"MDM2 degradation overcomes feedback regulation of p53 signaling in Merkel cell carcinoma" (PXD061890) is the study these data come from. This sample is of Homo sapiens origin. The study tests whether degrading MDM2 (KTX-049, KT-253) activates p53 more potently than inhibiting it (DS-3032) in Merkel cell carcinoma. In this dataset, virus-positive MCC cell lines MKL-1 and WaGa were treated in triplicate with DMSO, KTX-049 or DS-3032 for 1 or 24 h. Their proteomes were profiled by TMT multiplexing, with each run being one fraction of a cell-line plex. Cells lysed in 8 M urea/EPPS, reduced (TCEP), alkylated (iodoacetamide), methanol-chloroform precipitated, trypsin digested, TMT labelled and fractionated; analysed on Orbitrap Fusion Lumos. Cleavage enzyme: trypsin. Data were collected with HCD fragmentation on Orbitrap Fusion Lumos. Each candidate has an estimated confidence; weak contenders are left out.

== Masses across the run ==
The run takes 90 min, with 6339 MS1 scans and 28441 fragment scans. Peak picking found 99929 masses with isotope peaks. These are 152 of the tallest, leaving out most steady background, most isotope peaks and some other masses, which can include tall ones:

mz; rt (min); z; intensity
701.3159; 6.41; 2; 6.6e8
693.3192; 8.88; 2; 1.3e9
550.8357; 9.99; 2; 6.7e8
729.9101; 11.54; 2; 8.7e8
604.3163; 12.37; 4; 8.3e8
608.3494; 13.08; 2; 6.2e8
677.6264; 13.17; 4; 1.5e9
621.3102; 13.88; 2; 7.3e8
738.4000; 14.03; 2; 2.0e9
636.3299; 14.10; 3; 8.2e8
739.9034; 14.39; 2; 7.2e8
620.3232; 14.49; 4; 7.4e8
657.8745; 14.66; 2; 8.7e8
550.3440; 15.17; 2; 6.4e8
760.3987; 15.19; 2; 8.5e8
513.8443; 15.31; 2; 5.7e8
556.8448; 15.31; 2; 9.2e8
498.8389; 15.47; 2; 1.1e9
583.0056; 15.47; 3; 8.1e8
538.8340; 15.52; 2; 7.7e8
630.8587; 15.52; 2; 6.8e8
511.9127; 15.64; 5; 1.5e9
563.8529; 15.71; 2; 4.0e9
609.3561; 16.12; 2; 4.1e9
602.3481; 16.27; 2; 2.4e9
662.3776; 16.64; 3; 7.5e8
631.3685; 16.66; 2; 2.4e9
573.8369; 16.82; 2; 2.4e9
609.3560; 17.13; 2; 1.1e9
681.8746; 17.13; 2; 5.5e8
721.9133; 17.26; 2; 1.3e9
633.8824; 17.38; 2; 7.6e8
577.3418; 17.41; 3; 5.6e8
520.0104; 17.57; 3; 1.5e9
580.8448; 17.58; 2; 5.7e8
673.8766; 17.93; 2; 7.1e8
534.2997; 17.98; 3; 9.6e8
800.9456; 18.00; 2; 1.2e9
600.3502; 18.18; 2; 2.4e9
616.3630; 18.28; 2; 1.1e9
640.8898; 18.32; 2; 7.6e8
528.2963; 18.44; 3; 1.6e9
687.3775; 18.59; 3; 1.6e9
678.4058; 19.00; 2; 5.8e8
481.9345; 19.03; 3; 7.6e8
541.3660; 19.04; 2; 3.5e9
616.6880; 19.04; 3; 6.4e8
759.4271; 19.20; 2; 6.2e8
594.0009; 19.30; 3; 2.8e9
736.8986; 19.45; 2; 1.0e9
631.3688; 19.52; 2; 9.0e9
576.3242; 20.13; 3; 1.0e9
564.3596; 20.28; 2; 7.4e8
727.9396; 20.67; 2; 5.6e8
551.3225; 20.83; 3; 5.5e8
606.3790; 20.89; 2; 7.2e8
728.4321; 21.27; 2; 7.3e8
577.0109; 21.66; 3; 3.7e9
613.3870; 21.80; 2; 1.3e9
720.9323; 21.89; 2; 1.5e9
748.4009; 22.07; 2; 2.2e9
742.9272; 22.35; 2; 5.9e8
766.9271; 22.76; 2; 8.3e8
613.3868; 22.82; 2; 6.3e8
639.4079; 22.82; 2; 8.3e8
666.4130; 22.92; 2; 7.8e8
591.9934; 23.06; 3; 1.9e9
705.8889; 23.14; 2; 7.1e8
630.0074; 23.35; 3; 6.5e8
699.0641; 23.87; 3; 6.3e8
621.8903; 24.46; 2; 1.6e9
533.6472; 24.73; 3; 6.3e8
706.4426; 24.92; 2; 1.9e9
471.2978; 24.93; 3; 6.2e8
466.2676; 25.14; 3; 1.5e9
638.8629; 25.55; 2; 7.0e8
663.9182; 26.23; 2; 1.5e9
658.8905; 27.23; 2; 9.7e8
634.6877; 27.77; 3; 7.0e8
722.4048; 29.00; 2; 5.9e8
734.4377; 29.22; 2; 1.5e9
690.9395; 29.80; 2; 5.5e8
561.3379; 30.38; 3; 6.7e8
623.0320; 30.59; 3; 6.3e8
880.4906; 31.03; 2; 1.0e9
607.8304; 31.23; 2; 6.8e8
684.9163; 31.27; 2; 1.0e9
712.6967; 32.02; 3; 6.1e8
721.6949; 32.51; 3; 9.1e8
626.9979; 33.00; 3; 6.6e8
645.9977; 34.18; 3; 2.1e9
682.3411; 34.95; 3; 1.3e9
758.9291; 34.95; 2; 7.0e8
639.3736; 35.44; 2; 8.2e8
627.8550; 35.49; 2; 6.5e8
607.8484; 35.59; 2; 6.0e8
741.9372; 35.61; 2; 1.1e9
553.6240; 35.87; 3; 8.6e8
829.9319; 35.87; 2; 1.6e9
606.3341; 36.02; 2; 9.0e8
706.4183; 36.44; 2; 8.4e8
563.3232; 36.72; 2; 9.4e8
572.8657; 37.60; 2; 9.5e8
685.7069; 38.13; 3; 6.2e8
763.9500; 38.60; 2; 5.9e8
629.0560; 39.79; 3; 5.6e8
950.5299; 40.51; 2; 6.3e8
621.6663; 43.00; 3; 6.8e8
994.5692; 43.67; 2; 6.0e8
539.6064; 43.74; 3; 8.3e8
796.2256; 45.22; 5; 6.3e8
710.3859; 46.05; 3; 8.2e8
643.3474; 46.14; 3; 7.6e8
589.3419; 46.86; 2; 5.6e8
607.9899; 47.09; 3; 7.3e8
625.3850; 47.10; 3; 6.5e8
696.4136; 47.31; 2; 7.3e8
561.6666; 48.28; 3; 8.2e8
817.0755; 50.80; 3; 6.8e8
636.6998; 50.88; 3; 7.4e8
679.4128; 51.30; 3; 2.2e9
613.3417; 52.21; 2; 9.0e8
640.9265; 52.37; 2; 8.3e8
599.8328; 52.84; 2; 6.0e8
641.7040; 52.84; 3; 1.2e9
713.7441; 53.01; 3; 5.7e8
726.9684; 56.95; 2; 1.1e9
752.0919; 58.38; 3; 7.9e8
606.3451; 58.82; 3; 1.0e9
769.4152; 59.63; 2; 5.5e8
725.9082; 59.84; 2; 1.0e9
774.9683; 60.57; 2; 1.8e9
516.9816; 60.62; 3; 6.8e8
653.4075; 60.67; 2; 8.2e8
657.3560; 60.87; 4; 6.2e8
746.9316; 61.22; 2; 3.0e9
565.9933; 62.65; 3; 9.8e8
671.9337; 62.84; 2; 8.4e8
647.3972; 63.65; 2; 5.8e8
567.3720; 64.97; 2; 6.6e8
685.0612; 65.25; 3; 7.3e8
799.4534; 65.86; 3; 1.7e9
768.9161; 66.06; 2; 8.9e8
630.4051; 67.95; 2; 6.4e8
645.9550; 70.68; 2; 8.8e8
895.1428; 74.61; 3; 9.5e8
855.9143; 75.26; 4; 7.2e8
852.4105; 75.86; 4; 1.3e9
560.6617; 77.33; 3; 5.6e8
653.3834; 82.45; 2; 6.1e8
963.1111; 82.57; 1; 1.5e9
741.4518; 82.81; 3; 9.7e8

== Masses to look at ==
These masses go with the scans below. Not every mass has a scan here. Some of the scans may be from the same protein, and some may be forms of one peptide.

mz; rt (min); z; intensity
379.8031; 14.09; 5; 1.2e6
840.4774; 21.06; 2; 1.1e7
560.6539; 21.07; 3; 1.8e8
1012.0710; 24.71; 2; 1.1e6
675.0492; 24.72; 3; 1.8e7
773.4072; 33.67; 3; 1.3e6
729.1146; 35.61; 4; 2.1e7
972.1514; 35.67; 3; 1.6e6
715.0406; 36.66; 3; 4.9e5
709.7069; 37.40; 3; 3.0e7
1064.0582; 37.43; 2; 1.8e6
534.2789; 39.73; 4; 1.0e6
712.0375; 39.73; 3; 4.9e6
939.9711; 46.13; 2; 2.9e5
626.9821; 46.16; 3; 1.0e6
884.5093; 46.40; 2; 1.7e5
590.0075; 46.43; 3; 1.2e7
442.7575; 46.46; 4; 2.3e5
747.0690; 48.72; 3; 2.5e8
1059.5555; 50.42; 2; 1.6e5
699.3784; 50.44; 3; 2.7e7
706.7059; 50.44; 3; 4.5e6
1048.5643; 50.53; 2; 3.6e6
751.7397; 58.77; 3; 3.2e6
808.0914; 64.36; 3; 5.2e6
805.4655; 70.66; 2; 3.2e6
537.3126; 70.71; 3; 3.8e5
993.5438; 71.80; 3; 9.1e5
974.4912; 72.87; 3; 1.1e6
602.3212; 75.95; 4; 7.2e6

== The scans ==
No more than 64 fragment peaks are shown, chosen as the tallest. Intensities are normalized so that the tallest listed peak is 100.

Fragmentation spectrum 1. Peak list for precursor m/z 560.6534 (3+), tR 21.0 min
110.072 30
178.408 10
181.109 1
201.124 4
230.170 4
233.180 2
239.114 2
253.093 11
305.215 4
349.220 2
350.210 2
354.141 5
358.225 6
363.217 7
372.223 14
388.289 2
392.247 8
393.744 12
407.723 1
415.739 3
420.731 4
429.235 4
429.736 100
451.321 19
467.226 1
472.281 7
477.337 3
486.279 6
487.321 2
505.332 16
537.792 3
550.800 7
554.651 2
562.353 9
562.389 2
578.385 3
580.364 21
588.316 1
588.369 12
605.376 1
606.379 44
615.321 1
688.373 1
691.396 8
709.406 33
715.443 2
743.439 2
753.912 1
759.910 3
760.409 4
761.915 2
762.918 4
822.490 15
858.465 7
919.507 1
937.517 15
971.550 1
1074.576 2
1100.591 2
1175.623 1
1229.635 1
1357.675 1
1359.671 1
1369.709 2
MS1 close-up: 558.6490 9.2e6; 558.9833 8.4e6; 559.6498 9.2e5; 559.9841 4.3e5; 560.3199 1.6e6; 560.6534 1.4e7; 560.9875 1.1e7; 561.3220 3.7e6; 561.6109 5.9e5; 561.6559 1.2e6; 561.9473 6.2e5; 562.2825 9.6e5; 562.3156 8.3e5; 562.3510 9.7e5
Fragment matches: b5++ = 429.736, b3 = 606.379, y3 = 709.406, imm. H = 110.072, y2 = 580.364, y1 = 451.321, b2 = 505.332, y5 = 937.517, y4 = 822.490, b4++ = 372.223, b3-H2O = 588.369, internal HD = 253.093, y2-H2O = 562.353, b1 = 392.247, y3-H2O = 691.396, b5 = 858.465, b4-H2O++ = 363.217, b7++ = 550.800, b6++ = 486.279, internal THD = 354.141, b5-H2O++ = 420.731, whole tag = 305.215, y6++ = 537.792, a2 = 477.337, a3 = 578.385, b4 = 743.439, y6 = 1074.576, b2-H2O = 487.321, b7 = 1100.591, internal TH = 239.114, parent-H2O+++ = 554.651, a4 = 715.443, y7++ = 588.316, y5-H2O = 919.507, b8++ = 615.321, b6 = 971.550, y7 = 1175.623, b8 = 1229.635, internal ITHD = 467.226
Ranked matches:
#1 (tmtpro)-SITHDIEEK(tmtpro) (0.99)

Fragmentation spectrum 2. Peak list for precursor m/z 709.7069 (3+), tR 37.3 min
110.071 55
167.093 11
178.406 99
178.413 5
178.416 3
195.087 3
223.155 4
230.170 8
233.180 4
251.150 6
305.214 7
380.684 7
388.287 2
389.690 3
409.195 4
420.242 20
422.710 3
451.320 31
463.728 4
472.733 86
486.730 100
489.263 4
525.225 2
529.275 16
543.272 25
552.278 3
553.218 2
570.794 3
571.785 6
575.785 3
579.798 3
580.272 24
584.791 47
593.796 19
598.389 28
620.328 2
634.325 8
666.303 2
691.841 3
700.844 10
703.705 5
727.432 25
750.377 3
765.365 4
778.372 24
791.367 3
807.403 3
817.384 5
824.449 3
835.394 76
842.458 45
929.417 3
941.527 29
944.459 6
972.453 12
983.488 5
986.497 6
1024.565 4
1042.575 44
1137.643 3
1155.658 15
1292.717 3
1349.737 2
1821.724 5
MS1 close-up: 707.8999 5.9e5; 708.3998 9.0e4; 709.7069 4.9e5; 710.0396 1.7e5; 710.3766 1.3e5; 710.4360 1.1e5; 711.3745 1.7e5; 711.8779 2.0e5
Fragment matches: b6++ = 486.730, b5 = 835.394, imm. H = 110.071, b8-H2O++ = 584.791, y4 = 842.458, y6 = 1042.575, y1 = 451.320, y5 = 941.527, y2 = 598.389, y3 = 727.432, b7++ = 543.272, b2 = 580.272, b4 = 778.372, b1 = 420.242, b8++ = 593.796, y7 = 1155.658, b6 = 972.453, internal GH-CO = 167.093, b10++ = 700.844, b9-H2O++ = 634.325, whole tag = 305.214, internal HL = 251.150, a6 = 944.459, b5-H2O = 817.384, parent-H2O+++ = 703.705, b11++ = 765.365, internal HL-CO = 223.155, y6-H2O = 1024.565, y8 = 1292.717, y7-H2O = 1137.643, a2 = 552.278, a5 = 807.403, internal GH = 195.087, b10-H2O++ = 691.841, y4-H2O = 824.449, a4 = 750.377, y9 = 1349.737
Ranked matches:
#1 (tmtpro)-DC(cam)PTGHLTVDEFK(tmtpro) (0.99)

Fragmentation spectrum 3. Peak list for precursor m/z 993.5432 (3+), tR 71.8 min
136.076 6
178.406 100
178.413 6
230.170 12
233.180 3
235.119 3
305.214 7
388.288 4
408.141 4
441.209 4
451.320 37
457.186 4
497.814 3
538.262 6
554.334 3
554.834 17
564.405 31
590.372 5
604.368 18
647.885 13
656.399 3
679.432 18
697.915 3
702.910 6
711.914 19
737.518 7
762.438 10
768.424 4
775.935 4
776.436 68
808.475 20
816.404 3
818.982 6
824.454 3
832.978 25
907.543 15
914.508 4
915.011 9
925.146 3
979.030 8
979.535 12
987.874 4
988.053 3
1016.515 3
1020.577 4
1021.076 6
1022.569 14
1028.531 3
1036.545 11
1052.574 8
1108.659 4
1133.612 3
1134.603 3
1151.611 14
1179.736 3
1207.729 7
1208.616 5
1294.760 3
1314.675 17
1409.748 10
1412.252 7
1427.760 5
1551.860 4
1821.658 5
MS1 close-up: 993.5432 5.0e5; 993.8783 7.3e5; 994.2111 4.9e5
Fragment matches: b8++ = 776.436, y1 = 451.320, y2 = 564.405, b9++ = 832.978, y4 = 808.475, b7++ = 711.914, y3 = 679.432, b5++ = 604.368, b4++ = 554.834, y8 = 1314.675, y5 = 907.543, y7 = 1151.611, y6 = 1022.569, b6++ = 647.885, b11++ isotope = 979.535, b12++ = 1036.545, y9-H2O = 1409.748, b11++ = 979.030, whole tag = 305.214, b1 = 737.518, b5 = 1207.729, b7-H2O++ = 702.910, imm. Y = 136.076, y9 = 1427.760, internal YED = 408.141, parent-NH3+++ = 987.874, b10++ = 914.508, b4 = 1108.659, b8 = 1551.860, b3++ = 497.814, y7-H2O = 1133.612, a5 = 1179.736, b6 = 1294.760
Ranked matches:
#1 (tmtpro)-K(tmtpro)QENVSQEIYEDVEDLK(tmtpro) (0.99)

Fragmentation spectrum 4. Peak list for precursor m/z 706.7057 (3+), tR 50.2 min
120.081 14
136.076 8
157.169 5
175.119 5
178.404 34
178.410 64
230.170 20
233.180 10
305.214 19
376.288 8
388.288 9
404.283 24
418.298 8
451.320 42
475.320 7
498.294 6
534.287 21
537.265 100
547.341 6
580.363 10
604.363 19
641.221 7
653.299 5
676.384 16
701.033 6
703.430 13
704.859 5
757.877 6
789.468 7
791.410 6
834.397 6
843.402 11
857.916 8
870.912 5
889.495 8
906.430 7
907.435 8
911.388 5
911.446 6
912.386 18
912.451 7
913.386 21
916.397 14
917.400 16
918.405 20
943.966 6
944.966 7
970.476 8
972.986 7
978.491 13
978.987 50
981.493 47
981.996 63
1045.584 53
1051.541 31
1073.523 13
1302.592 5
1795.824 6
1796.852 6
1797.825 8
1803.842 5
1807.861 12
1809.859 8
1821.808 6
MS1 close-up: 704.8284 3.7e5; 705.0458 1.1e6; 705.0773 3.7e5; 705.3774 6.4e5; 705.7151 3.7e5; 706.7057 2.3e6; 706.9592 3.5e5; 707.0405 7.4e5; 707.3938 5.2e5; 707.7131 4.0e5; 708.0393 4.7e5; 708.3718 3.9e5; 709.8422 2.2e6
Fragment matches: y6++ = 537.265, b7 = 1045.584, y1 = 451.320, b1 = 404.283, b3 = 604.363, whole tag = 305.214, y6 = 1073.523, b4 = 703.430, y2 = 580.363, y12++ = 857.916, a1 = 376.288, b2 = 475.320, y10++ = 757.877, parent-NH3+++ = 701.033, y8 = 1302.592
Ranked matches:
#1 (tmtpro)-VAEVLNDPENMEK(tmtpro), carrying a sodium ion in place of a proton (+21.982 Da) at an undetermined site (0.90)

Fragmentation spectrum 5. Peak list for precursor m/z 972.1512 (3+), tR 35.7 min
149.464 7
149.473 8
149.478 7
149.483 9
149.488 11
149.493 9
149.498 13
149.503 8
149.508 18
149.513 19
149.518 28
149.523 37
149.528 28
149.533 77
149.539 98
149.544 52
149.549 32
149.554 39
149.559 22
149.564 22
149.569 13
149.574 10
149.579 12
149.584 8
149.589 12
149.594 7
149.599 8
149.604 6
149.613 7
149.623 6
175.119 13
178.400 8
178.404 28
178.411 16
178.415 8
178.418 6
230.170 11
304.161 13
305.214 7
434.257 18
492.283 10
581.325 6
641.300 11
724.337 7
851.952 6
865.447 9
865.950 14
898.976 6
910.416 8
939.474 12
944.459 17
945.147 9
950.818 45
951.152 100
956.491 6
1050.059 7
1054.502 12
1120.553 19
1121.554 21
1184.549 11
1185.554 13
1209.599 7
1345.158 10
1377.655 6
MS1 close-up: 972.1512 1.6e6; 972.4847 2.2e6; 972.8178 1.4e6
Fragment matches: y9-CH4SO isotope = 1121.554, y9-CH4SO = 1120.553, b1 = 434.257, y11++ = 865.950, y9 isotope = 1185.554, y2 = 304.161, y1 = 175.119, b6 = 939.474, b7 = 1054.502, y5 = 641.300, y9 = 1184.549, b10++ = 865.447, y7-CH4SO = 910.416, whole tag = 305.214, y6-CH4SO = 724.337, b2 = 581.325
Ranked matches:
#1 (tmtpro)-EFGSVDDENK(tmtpro)PIWM(ox)HAEER at M+1 (0.85)

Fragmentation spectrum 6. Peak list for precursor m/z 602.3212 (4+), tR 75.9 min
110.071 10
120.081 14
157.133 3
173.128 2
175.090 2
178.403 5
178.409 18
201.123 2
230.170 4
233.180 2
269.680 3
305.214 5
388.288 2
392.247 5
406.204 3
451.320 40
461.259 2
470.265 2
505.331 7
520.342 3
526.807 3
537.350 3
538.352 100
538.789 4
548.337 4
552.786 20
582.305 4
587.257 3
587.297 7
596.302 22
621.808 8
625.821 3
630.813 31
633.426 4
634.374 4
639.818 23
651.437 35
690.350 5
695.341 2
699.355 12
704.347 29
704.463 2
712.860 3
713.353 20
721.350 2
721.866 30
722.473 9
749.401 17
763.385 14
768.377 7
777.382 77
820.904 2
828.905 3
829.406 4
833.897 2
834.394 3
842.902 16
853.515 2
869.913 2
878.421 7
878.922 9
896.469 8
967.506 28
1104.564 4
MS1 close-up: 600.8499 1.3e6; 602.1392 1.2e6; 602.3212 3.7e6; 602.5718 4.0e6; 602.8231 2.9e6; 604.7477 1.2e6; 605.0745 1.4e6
Fragment matches: y2 = 538.352, b11++ = 777.382, y1 = 451.320, y3 = 651.437, b9-H2O++ = 630.813, b10-H2O++ = 704.347, b6 = 967.506, b9++ = 639.818, b8++ = 596.302, b7++ = 552.786, b10++ = 713.353, b4 = 749.401, b12++ = 842.902, imm. F = 120.081, imm. H = 110.071, b13++ isotope = 878.922, y4 = 722.473, b5 = 896.469, b11-H2O++ = 768.377, b8-H2O++ = 587.297, b13++ = 878.421, b2 = 505.331, b1 = 392.247, whole tag = 305.214, y3-H2O = 633.426, b3 = 634.374, b7 = 1104.564, y2++ = 269.680, b12-NH3++ = 834.394, y2-H2O = 520.342, y5 = 853.515, internal LS-CO = 173.128, b13-NH3++ = 869.913, y4-H2O = 704.463, internal LS = 201.123, b12-H2O++ = 833.897
Ranked matches:
#1 (tmtpro)-SIEDFAHSSFQMALSK(tmtpro) (0.99)

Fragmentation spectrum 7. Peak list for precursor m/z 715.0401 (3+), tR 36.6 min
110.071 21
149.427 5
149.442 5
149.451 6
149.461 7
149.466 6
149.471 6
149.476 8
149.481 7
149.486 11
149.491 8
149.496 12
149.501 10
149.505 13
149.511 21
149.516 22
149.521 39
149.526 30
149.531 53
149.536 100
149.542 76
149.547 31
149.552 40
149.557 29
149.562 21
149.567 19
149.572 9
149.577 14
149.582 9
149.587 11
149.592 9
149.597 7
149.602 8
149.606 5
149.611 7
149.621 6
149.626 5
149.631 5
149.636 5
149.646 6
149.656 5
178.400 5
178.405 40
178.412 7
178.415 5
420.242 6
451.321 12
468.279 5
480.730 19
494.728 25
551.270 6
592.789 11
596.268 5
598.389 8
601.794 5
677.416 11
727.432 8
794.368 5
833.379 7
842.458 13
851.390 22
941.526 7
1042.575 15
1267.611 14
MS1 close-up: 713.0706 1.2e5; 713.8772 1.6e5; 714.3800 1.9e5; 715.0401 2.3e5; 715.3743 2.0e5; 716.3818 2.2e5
Relative to scan 2, this peptide measures about 16.00 Da heavier. Shared peaks include scan 2's b1, y1, y2, y3, y4, y5 and y6. Shifted by that mass, divided by the ion's charge: scan 2's b4 to 794.368, b5 to 851.390, b6++ to 494.728, b7++ to 551.270, b8++ to 601.794.
Fragment matches: b6++ = 494.728, b5 = 851.390, imm. H = 110.071, y6 = 1042.575, y4 = 842.458, y1 = 451.321, b8-H2O++ = 592.789, y2 = 598.389, y3 = 727.432, y5 = 941.526, b5-H2O = 833.379, b7++ = 551.270, b1 = 420.242, b4 = 794.368, b8++ = 601.794
Ranked matches:
#1 (tmtpro)-DC(cam)P(ox)TGHLTVDEFK(tmtpro) (0.70)

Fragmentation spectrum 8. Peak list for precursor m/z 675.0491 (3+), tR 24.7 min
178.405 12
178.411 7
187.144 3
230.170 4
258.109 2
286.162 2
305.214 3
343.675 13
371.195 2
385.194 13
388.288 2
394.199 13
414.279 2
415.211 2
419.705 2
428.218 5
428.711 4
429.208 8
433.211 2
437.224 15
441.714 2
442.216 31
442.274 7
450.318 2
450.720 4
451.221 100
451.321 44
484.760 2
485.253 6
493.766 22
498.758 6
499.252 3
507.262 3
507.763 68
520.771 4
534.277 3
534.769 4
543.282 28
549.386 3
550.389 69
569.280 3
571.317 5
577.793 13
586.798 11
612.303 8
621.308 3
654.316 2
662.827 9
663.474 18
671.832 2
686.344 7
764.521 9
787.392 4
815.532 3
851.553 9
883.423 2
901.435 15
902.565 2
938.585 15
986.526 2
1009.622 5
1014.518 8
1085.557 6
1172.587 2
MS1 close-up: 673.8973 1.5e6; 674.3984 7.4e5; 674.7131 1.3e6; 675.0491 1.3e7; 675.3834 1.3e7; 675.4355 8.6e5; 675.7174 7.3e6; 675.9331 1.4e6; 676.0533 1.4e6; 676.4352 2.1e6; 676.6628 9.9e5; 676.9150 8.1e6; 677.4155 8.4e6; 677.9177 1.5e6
Fragment matches: b5++ = 451.221, y2 = 550.389, b6++ = 507.763, y1 = 451.321, b5-H2O++ = 442.216, b7++ = 543.282, y3 = 663.474, b5 = 901.435, y6 = 938.585, b4-H2O++ = 385.194, b4++ = 394.199, b3++ = 343.675, b8-H2O++ = 577.793, b8++ = 586.798, y4 = 764.521, y5 = 851.553, b6 = 1014.518, b3 = 686.344, b1 = 442.274, b6-H2O++ = 498.758, b7 = 1085.557, y7 = 1009.622, b2 = 571.317, b7-NH3++ = 534.769, b4 = 787.392, b7-H2O++ = 534.277, whole tag = 305.214, b6-NH3++ = 499.252, b9-H2O++ = 621.308, a6 = 986.526, b10-H2O++ = 671.832, b2++ = 286.162, a1 = 414.279, b5-H2O = 883.423, b8 = 1172.587
Ranked matches:
#1 (tmtpro)-HEDTNLASSTIVK(tmtpro) (0.99)

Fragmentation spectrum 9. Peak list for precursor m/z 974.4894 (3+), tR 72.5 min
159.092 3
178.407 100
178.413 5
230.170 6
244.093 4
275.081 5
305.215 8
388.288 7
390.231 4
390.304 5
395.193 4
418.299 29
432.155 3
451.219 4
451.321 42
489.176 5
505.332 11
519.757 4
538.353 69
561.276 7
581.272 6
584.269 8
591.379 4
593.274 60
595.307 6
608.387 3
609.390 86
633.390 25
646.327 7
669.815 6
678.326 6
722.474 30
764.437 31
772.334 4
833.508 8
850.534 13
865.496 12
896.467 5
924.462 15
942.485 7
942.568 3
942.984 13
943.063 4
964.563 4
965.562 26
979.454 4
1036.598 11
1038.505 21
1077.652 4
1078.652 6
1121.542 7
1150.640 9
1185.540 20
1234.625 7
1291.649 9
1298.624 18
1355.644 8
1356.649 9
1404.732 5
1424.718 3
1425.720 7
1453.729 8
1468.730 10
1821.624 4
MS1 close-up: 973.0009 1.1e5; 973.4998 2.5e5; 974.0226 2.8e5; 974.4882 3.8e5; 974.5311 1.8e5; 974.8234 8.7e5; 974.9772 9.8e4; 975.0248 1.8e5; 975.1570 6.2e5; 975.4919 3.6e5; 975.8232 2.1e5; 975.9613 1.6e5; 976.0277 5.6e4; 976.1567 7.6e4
Fragment matches: y3 = 609.390, y2 = 538.353, y1 = 451.321, b4 = 764.437, y4 = 722.474, b1 = 418.299, y6 = 965.562, b3 = 633.390, b6 = 1038.505, b7 = 1185.540, b8 = 1298.624, b5 = 924.462, y5 = 850.534, y15++ isotope = 942.984, y7 = 1036.598, b2 = 505.332, b10 = 1468.730, b9-CH4SO = 1291.649, y8 = 1150.640, b9 isotope = 1356.649, y11 = 1453.729, whole tag = 305.215, b9 = 1355.644, y5-NH3 = 833.508, b8-CH4SO = 1234.625, b7-CH4SO = 1121.542, y15++ = 942.485, internal C(cam)N = 275.081, a1 = 390.304, a5 = 896.467, b10-CH4SO = 1404.732, y3-H2O = 591.379, internal DQ = 244.093, internal DMNA = 432.155
Ranked matches:
#1 (tmtpro)-ISQMC(cam)NM(ox)LGLGDMNADQLASK(tmtpro) (0.99)

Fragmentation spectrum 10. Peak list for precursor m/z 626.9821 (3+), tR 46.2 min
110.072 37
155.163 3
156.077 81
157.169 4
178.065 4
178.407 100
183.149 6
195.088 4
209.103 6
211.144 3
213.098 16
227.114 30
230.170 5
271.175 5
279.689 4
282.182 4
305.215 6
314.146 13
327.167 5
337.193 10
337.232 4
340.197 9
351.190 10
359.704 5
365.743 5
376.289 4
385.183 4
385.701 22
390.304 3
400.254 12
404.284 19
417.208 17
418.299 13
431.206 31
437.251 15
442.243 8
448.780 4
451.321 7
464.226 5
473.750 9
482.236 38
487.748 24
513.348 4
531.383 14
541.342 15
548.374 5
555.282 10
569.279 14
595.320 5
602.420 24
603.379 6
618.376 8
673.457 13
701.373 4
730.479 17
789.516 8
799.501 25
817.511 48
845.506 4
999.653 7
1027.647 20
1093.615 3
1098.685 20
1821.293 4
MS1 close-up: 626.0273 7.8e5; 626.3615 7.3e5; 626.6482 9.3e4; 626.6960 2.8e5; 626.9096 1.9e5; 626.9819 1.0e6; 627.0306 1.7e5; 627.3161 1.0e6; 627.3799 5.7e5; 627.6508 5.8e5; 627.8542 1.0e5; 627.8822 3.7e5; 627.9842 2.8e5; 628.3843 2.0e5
Fragment matches: y1 = 156.077, y5 = 482.236, imm. H = 110.072, b4++ = 431.206, b5++ = 487.748, b1 = 404.284, y2 = 213.098, b2 = 541.342, b6++ = 569.279, y3 = 314.146, b3++ = 351.190, whole tag = 305.215, b2++ = 271.175, internal PATG = 327.167, y5-H2O = 464.226, y6 = 595.320, b3 = 701.373, a1 = 376.289, y2-H2O = 195.088, a2 = 513.348, internal IPA = 282.182, y4 = 385.183
Ranked matches:
#1 (tmtpro)-VHC(cam)C(cam)LYFIPATGH (0.99)

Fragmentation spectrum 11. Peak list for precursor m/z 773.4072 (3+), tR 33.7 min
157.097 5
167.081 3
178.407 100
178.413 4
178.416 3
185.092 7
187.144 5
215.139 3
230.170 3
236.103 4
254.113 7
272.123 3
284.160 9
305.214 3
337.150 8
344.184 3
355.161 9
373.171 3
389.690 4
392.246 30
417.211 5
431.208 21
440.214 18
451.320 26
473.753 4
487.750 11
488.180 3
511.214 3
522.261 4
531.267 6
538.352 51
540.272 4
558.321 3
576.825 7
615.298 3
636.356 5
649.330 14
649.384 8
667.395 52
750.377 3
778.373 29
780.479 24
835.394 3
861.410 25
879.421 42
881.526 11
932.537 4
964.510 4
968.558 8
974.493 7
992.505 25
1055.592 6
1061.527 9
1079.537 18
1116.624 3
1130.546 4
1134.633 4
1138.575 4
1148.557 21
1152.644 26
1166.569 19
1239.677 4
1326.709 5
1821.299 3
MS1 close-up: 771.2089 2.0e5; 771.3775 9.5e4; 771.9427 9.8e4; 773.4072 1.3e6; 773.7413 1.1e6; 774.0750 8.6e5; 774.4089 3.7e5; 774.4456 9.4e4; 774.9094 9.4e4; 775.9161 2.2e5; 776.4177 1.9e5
Fragment matches: y3 = 667.395, y2 = 538.352, b5 = 879.421, b1 = 392.246, b4 = 778.373, y8 = 1152.644, y1 = 451.320, b6 = 992.505, b5-H2O = 861.410, y4 = 780.479, b8-H2O = 1148.557, b8 = 1166.569, b7 = 1079.537, b3 = 649.330, y5 = 881.526, b7-H2O = 1061.527, y6 = 968.558, y3-H2O = 649.384, y8++ = 576.825, internal SP = 185.092, internal SSP-H2O = 254.113, b6-H2O = 974.493, y7 = 1055.592, y10 = 1326.709, internal TI-CO = 187.144, internal SP-CO = 157.097, a6 = 964.510, a8 = 1138.575, y9 = 1239.677, y8-H2O = 1134.633, internal PSSTLE = 615.298, a4 = 750.377, internal SSP = 272.123, internal SP-H2O = 167.081, whole tag = 305.214, internal TI = 215.139, internal PC(cam)ET = 488.180, internal PSST = 373.171, internal ETI = 344.184
Ranked matches:
#1 (tmtpro)-SPC(cam)ETISSPSSTLESK(tmtpro) (0.99)

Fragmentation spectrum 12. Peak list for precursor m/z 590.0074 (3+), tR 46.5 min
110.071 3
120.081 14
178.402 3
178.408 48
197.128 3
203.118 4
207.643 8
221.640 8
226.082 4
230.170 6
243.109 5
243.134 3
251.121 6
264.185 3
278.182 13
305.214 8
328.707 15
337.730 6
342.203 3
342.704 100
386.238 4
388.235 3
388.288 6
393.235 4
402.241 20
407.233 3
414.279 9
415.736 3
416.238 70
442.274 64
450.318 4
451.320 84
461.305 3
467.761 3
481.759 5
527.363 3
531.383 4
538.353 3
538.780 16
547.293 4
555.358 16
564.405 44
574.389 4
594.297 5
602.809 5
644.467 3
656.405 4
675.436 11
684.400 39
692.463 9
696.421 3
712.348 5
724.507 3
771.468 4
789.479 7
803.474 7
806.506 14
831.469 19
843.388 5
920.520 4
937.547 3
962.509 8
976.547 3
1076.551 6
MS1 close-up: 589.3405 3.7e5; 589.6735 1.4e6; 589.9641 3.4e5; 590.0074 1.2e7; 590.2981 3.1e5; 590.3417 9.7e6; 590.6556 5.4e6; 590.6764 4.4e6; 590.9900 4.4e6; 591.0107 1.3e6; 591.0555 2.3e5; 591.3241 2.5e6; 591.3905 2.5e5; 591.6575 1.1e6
Fragment matches: b3++ = 342.704, y1 = 451.320, b4++ = 416.238, b1 = 442.274, y2 = 564.405, b3 = 684.400, b4 = 831.469, b2 = 555.358, b6++ = 538.780, imm. F = 120.081, y4 = 806.506, b2++ = 278.182, y3-NH3 = 675.436, a1 = 414.279, y3 = 692.463, b1++ = 221.640, whole tag = 305.214, b5 = 962.509, a4 = 803.474, y4-NH3 = 789.479, b6 = 1076.551, internal NQ = 243.109, b5++ = 481.759, b7++ = 602.809, b7-NH3++ = 594.297, y5-NH3 = 920.520, a3 = 656.405, b4-H2O++ = 407.233, imm. H = 110.071, a2 = 527.363, y5 = 937.547, internal LE = 243.134
Ranked matches:
#1 (tmtpro)-HLEFMNQLK(tmtpro) (0.99)

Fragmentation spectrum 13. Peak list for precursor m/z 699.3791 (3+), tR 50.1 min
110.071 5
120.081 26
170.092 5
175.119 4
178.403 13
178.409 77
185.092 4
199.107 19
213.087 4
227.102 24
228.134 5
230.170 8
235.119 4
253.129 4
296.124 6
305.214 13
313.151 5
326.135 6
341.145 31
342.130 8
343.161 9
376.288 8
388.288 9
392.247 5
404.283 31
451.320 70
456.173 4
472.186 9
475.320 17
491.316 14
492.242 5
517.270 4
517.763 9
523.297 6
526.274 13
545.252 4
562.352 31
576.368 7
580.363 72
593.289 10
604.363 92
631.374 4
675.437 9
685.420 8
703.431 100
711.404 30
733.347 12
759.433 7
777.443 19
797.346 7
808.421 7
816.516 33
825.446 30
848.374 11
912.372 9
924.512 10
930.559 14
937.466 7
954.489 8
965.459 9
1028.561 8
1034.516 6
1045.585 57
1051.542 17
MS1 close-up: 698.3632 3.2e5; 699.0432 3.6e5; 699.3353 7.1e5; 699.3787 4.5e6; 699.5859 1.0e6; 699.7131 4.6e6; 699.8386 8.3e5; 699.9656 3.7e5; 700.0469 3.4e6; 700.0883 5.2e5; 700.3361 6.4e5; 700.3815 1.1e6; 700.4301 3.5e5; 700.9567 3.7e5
Relative to scan 4, the neutral mass is about 21.98 Da lighter. The peaks in common include scan 4's b1, b2, b3, b4, b7, y1 and y2. Moved by the same mass, divided by the ion's charge: that scan's y6 to 1051.542, y6++ to 526.274.
Fragment matches: b4 = 703.431, b3 = 604.363, y2 = 580.363, y1 = 451.320, b7 = 1045.585, b5 = 816.516, internal PEN = 341.145, b1 = 404.283, y2-H2O = 562.352, y3 = 711.404, y4 = 825.446, internal PE = 227.102, internal PE-CO = 199.107, b2 = 475.320, y6 = 1051.542, b6 = 930.559, y6++ = 526.274, whole tag = 305.214, y6-NH3++ = 517.763, internal PENM = 472.186, internal LND = 343.161, a4 = 675.437, b7-NH3 = 1028.561, b4-H2O = 685.420, y5 = 954.489, a1 = 376.288, internal DPE = 342.130, y4-NH3 = 808.421, a3 = 576.368, y5-NH3 = 937.466, y6-NH3 = 1034.516, internal LN = 228.134, internal DP = 213.087, y6-H2O++ = 517.270, internal NDPE = 456.173, internal DP-CO = 185.092
Ranked matches:
#1 (tmtpro)-VAEVLNDPENMEK(tmtpro) (0.99)

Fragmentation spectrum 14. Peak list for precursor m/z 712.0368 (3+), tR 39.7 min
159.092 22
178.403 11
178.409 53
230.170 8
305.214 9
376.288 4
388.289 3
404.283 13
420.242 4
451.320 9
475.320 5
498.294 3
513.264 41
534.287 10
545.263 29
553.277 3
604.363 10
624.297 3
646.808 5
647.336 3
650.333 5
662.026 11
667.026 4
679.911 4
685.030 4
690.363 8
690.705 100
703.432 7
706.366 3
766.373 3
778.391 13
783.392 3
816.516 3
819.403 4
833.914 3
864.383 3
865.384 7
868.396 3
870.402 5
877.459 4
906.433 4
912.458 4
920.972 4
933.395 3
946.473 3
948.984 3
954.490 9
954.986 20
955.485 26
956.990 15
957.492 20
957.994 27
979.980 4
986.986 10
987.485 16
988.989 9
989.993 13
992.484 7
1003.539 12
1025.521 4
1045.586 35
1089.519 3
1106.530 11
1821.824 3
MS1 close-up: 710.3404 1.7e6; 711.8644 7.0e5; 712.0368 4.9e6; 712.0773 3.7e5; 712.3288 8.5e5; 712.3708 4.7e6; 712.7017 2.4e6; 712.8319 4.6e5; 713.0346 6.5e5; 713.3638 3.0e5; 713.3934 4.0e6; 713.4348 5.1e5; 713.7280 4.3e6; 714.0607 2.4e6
Against scan 4, this peptide measures about 15.99 Da heavier. The peaks in common include scan 4's b1, b2, b3, b4, b7 and y1. Moved by the same mass, divided by the ion's charge: that scan's y6 to 1089.519, y6++ to 545.263.
Fragment matches: parent-CH4SO+++ = 690.705, y6-CH4SO++ = 513.264, b7 = 1045.586, y6++ = 545.263, b1 = 404.283, b3 = 604.363, y1 = 451.320, whole tag = 305.214, b4 = 703.432, b2 = 475.320, y6-CH4SO = 1025.521, a1 = 376.288, b5 = 816.516, parent-NH3+++ = 706.366, y6 = 1089.519
Ranked matches:
#1 (tmtpro)-VAEVLNDPENM(ox)EK(tmtpro) plus a sodium ion in place of a proton (+21.982 Da), site not determined (0.90)

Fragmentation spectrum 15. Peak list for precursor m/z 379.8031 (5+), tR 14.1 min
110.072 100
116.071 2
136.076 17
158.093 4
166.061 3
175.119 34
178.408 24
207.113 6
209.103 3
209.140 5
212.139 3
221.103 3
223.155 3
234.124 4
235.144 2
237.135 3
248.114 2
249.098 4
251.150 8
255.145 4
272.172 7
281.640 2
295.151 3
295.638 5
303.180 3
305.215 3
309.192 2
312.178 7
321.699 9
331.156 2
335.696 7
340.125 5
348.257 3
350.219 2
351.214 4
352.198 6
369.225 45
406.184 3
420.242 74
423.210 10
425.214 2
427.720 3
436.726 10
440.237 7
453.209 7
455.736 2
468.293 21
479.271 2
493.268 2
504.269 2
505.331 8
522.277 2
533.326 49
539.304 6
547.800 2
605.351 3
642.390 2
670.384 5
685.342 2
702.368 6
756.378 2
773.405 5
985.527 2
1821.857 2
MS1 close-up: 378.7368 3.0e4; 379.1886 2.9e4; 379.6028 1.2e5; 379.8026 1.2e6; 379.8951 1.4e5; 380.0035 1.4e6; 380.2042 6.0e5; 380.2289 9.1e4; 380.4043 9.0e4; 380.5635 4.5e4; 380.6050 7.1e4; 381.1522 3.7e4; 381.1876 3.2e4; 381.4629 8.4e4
Fragment matches: imm. H = 110.072, b1 = 420.242, b2 = 533.326, y1 = 175.119, imm. Y = 136.076, y3-NH3 = 423.210, b5++ = 436.726, internal IH = 251.150, a2 = 505.331, internal IHSD = 453.209, y2 = 312.178, b3++ = 335.696, y3 = 440.237, y4 = 539.304, y5 = 702.368, y6 = 773.405, internal HSD = 340.125, b3 = 670.384, y1-NH3 = 158.093, whole tag = 305.215, internal HA = 209.103, b5-H2O++ = 427.720, internal IH-CO = 223.155, y2-NH3 = 295.151, y4-NH3 = 522.277, b6 = 985.527, b6++ = 493.268, a3 = 642.390, y7++ = 455.736, y5-NH3 = 685.342, y6-NH3 = 756.378
Ranked matches:
#1 (tmtpro)-DIHSDLHAYVQHR (0.99)

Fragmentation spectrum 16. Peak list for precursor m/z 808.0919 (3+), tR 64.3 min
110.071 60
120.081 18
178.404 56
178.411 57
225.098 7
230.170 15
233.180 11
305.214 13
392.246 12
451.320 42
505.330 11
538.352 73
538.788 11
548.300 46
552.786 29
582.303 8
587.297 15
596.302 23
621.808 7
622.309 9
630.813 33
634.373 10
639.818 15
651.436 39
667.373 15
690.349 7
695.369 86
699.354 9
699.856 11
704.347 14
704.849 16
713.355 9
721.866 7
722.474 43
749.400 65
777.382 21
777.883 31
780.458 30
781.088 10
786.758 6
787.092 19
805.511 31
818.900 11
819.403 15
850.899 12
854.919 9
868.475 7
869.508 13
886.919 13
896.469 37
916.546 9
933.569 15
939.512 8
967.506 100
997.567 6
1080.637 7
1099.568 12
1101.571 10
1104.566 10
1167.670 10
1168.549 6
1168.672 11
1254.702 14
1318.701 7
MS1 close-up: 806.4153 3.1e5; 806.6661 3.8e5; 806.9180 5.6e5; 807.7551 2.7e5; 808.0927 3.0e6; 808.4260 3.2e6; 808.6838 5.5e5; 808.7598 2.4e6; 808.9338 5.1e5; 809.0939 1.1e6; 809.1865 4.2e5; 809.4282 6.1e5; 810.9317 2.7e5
Compared with scan 6, this peptide measures about 16.00 Da heavier. The peaks in common include scan 6's b8++, b9++, b10++, b11++, y1, y2, y3 and y4. Moved by the same mass, divided by the ion's charge: scan 6's b12++ to 850.899, y5 to 869.508.
Fragment matches: b6 = 967.506, y2 = 538.352, b4 = 749.400, imm. H = 110.071, y4 = 722.474, y1 = 451.320, y3 = 651.436, b5 = 896.469, b9-H2O++ = 630.813, y5-CH4SO = 805.511, b11++ isotope = 777.883, b7++ = 552.786, b8++ = 596.302, b11++ = 777.382, imm. F = 120.081, b10-H2O++ isotope = 704.849, b8-H2O++ = 587.297, b9++ = 639.818, y6-CH4SO = 933.569, b10-H2O++ = 704.347, y9-CH4SO = 1254.702, y5 = 869.508, whole tag = 305.214, b1 = 392.246, b12++ = 850.899, y8-CH4SO isotope = 1168.672, b2 = 505.330, b7 = 1104.566, b3 = 634.373, y8-CH4SO = 1167.670, b10++ = 713.355, a6 = 939.512, internal HS = 225.098, y7-CH4SO = 1080.637, a5 = 868.475, y9 = 1318.701, y6 = 997.567, parent-CH4SO+++ = 786.758
Ranked matches:
#1 (tmtpro)-SIEDFAHSSFQM(ox)ALSK(tmtpro) (0.99)

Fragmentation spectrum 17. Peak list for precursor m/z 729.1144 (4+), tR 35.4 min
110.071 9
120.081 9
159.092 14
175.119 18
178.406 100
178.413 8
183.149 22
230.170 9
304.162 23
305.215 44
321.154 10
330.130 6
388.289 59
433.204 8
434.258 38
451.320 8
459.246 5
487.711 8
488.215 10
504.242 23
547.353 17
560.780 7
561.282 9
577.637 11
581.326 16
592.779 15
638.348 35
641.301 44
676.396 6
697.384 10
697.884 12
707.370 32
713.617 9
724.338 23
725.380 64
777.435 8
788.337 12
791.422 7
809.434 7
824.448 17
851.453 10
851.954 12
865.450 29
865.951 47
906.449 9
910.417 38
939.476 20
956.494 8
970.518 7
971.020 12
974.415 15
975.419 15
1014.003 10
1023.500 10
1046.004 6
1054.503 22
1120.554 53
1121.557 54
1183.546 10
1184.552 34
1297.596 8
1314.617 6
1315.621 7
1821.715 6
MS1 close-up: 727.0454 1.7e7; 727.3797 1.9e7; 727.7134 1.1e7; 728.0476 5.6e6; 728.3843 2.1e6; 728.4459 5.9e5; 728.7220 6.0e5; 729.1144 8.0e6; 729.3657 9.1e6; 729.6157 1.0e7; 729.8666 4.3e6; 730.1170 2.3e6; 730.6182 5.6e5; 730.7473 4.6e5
Fragment matches: b4 = 725.380, y9-CH4SO isotope = 1121.557, y9-CH4SO = 1120.554, y11++ = 865.951, whole tag = 305.215, y5 = 641.301, y7-CH4SO = 910.417, b1 = 434.258, b3 = 638.348, y9 = 1184.552, b4-H2O = 707.370, b10++ = 865.450, y2 = 304.162, y4 = 504.242, y6-CH4SO = 724.338, b7 = 1054.503, b6 = 939.476, y1 = 175.119, b5 = 824.448, internal NK(tmtpro) = 547.353, b2 = 581.326, y9++ = 592.779, y7 isotope = 975.419, y7 = 974.415, imm. W = 159.092, y6 = 788.337, b12++ isotope = 971.020, y11+++ = 577.637, y5++ = 321.154, a4 = 697.384, y8-CH4SO = 1023.500, b8 = 1183.546, imm. F = 120.081, y9-CH4SO++ isotope = 561.282, imm. H = 110.071, y3 = 433.204, b9 = 1297.596, y7++ = 487.711, y9-CH4SO++ = 560.780, internal DENK(tmtpro) = 791.422, b12++ = 970.518, internal ENK(tmtpro) = 676.396, internal VDD = 330.130
Ranked matches:
#1 (tmtpro)-EFGSVDDENK(tmtpro)PIWM(ox)HAEER (0.99)

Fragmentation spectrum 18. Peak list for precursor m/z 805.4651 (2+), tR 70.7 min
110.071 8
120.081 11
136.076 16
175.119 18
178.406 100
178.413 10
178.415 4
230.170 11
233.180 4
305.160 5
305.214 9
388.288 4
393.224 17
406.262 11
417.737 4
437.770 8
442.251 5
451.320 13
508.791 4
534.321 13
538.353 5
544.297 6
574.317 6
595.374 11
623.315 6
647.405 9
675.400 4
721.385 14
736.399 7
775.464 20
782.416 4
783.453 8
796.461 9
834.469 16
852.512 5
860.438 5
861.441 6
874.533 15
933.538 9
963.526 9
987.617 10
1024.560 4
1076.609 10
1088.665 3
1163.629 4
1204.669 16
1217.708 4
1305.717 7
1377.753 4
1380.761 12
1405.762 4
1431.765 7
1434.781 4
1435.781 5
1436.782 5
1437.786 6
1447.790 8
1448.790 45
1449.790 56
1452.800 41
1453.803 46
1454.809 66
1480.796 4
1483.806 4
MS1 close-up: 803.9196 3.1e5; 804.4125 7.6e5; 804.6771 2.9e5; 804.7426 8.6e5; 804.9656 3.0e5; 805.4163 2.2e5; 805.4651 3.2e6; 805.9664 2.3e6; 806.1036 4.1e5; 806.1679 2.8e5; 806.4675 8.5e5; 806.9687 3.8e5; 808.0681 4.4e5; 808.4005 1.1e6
Fragment matches: b4 = 775.464, y1 = 175.119, y3 = 393.224, y10 = 1204.669, b5 = 874.533, b2 = 534.321, b1 = 406.262, imm. F = 120.081, y9 = 1076.609, b6 = 987.617, y8 = 963.526, parent-H2O++ = 796.461, b3 = 647.405, whole tag = 305.214, y6 = 736.399, y5 = 623.315, y2-NH3 = 305.160, b8 = 1217.708, b7 = 1088.665
Ranked matches:
#1 (tmtpro)-TQLQVLTEAFR (0.99)

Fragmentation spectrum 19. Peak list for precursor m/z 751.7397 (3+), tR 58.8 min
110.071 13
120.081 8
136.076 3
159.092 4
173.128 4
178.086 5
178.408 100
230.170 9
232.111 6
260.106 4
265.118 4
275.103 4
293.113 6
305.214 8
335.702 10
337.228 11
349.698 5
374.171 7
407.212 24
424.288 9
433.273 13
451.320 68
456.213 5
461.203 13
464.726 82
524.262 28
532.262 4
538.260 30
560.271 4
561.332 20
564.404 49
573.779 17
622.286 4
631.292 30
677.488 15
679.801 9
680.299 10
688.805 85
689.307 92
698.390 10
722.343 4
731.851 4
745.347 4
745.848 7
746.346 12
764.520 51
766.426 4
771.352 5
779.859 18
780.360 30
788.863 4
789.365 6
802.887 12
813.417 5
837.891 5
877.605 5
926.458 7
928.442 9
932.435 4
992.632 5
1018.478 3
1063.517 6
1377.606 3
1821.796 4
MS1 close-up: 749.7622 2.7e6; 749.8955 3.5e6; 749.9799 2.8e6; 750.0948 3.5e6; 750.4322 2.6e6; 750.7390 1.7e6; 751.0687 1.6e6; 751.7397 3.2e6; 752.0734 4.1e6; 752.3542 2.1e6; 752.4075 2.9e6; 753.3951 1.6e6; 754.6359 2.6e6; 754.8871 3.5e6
Fragment matches: b9++ isotope = 689.307, b9++ = 688.805, b5++ = 464.726, y1 = 451.320, y4 = 764.520, y2 = 564.404, b6++ = 538.260, b8++ = 631.292, b11-H2O++ isotope = 780.360, b4++ = 407.212, b2 = 561.332, b11-H2O++ = 779.859, b7++ = 573.779, y3 = 677.488, b1 = 433.273, imm. H = 110.071, b10++ 2nd isotope = 746.346, b9-NH3++ = 680.299, b3 = 698.390, b5 = 928.442, b9-H2O++ = 679.801, imm. F = 120.081, whole tag = 305.214, b10++ isotope = 745.848, b11++ isotope = 789.365, y5 = 877.605, b5-NH3++ = 456.213, b4 = 813.417, y6 = 992.632, b3++ = 349.698, b10++ = 745.347, b11++ = 788.863, b8-H2O++ = 622.286
Ranked matches:
#1 (tmtpro)-QQHDDFADDISLLK(tmtpro) (0.99)

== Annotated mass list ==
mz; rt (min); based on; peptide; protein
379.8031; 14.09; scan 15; (tmtpro)-DIHSDLHAYVQHR; TANC1
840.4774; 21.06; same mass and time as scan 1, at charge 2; (tmtpro)-SITHDIEEK(tmtpro); SEPTIN9
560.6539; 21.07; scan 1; (tmtpro)-SITHDIEEK(tmtpro); SEPTIN9
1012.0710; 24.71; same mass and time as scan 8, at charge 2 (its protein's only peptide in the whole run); (tmtpro)-HEDTNLASSTIVK(tmtpro); ARRB2 (rests on one peptide)
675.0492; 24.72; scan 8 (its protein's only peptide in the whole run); (tmtpro)-HEDTNLASSTIVK(tmtpro); ARRB2 (rests on one peptide)
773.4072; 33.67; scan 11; (tmtpro)-SPC(cam)ETISSPSSTLESK(tmtpro); TANC1
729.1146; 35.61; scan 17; (tmtpro)-EFGSVDDENK(tmtpro)PIWM(ox)HAEER; KLC1
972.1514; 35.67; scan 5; (tmtpro)-EFGSVDDENK(tmtpro)PIWM(ox)HAEER at M+1; KLC1
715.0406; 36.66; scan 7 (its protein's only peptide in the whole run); (tmtpro)-DC(cam)P(ox)TGHLTVDEFK(tmtpro) (uncertain); HPCAL1, if the peptide is right (rests on one peptide)
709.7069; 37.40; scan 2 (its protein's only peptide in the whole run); (tmtpro)-DC(cam)PTGHLTVDEFK(tmtpro); HPCAL1 (rests on one peptide)
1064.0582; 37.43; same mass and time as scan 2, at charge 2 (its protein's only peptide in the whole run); (tmtpro)-DC(cam)PTGHLTVDEFK(tmtpro); HPCAL1 (rests on one peptide)
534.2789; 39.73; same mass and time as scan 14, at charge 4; (tmtpro)-VAEVLNDPENM(ox)EK(tmtpro) with a sodium ion in place of a proton (+21.982 Da) (unlocalised); KLC1
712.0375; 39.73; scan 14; (tmtpro)-VAEVLNDPENM(ox)EK(tmtpro) + a sodium ion in place of a proton (+21.982 Da) (site open); KLC1
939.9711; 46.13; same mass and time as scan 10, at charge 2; (tmtpro)-VHC(cam)C(cam)LYFIPATGH; SEPTIN9
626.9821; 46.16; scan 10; (tmtpro)-VHC(cam)C(cam)LYFIPATGH; SEPTIN9
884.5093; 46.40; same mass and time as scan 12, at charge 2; (tmtpro)-HLEFMNQLK(tmtpro); KLC1
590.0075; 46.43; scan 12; (tmtpro)-HLEFMNQLK(tmtpro); KLC1
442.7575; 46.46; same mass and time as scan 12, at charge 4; (tmtpro)-HLEFMNQLK(tmtpro); KLC1
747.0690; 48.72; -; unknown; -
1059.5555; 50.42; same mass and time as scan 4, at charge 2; (tmtpro)-VAEVLNDPENMEK(tmtpro) plus a sodium ion in place of a proton (+21.982 Da), site not determined; KLC1
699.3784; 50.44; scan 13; (tmtpro)-VAEVLNDPENMEK(tmtpro); KLC1
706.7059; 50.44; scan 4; (tmtpro)-VAEVLNDPENMEK(tmtpro) + a sodium ion in place of a proton (+21.982 Da) (site open); KLC1
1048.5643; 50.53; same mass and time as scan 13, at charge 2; (tmtpro)-VAEVLNDPENMEK(tmtpro); KLC1
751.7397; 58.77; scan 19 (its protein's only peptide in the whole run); (tmtpro)-QQHDDFADDISLLK(tmtpro); BACE1 (rests on one peptide)
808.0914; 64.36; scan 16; (tmtpro)-SIEDFAHSSFQM(ox)ALSK(tmtpro); IDH1
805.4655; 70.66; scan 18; (tmtpro)-TQLQVLTEAFR; PEF1
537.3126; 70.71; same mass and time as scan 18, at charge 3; (tmtpro)-TQLQVLTEAFR; PEF1
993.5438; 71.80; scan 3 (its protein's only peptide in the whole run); (tmtpro)-K(tmtpro)QENVSQEIYEDVEDLK(tmtpro); CFAP97 (rests on one peptide)
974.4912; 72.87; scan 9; (tmtpro)-ISQMC(cam)NM(ox)LGLGDMNADQLASK(tmtpro); GET3
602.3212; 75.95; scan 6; (tmtpro)-SIEDFAHSSFQMALSK(tmtpro); IDH1

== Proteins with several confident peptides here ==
- Scans 1 and 10: 2 peptides of Septin-9 (SEPTIN9, Q9UHD8). These scans cover residues 344-352 and 408-420 of its 586 residues.
- Scans 4, 5, 12, 13, 14 and 17: 3 peptides of Kinesin light chain 1 (KLC1, Q07866). These scans cover residues 147-155, 415-433 and 506-518 of its 573 residues.
- Scans 11 and 15: 2 peptides of Protein TANC1 (TANC1, Q9C0D5). These scans cover residues 207-222 and 655-667 of its 1861 residues.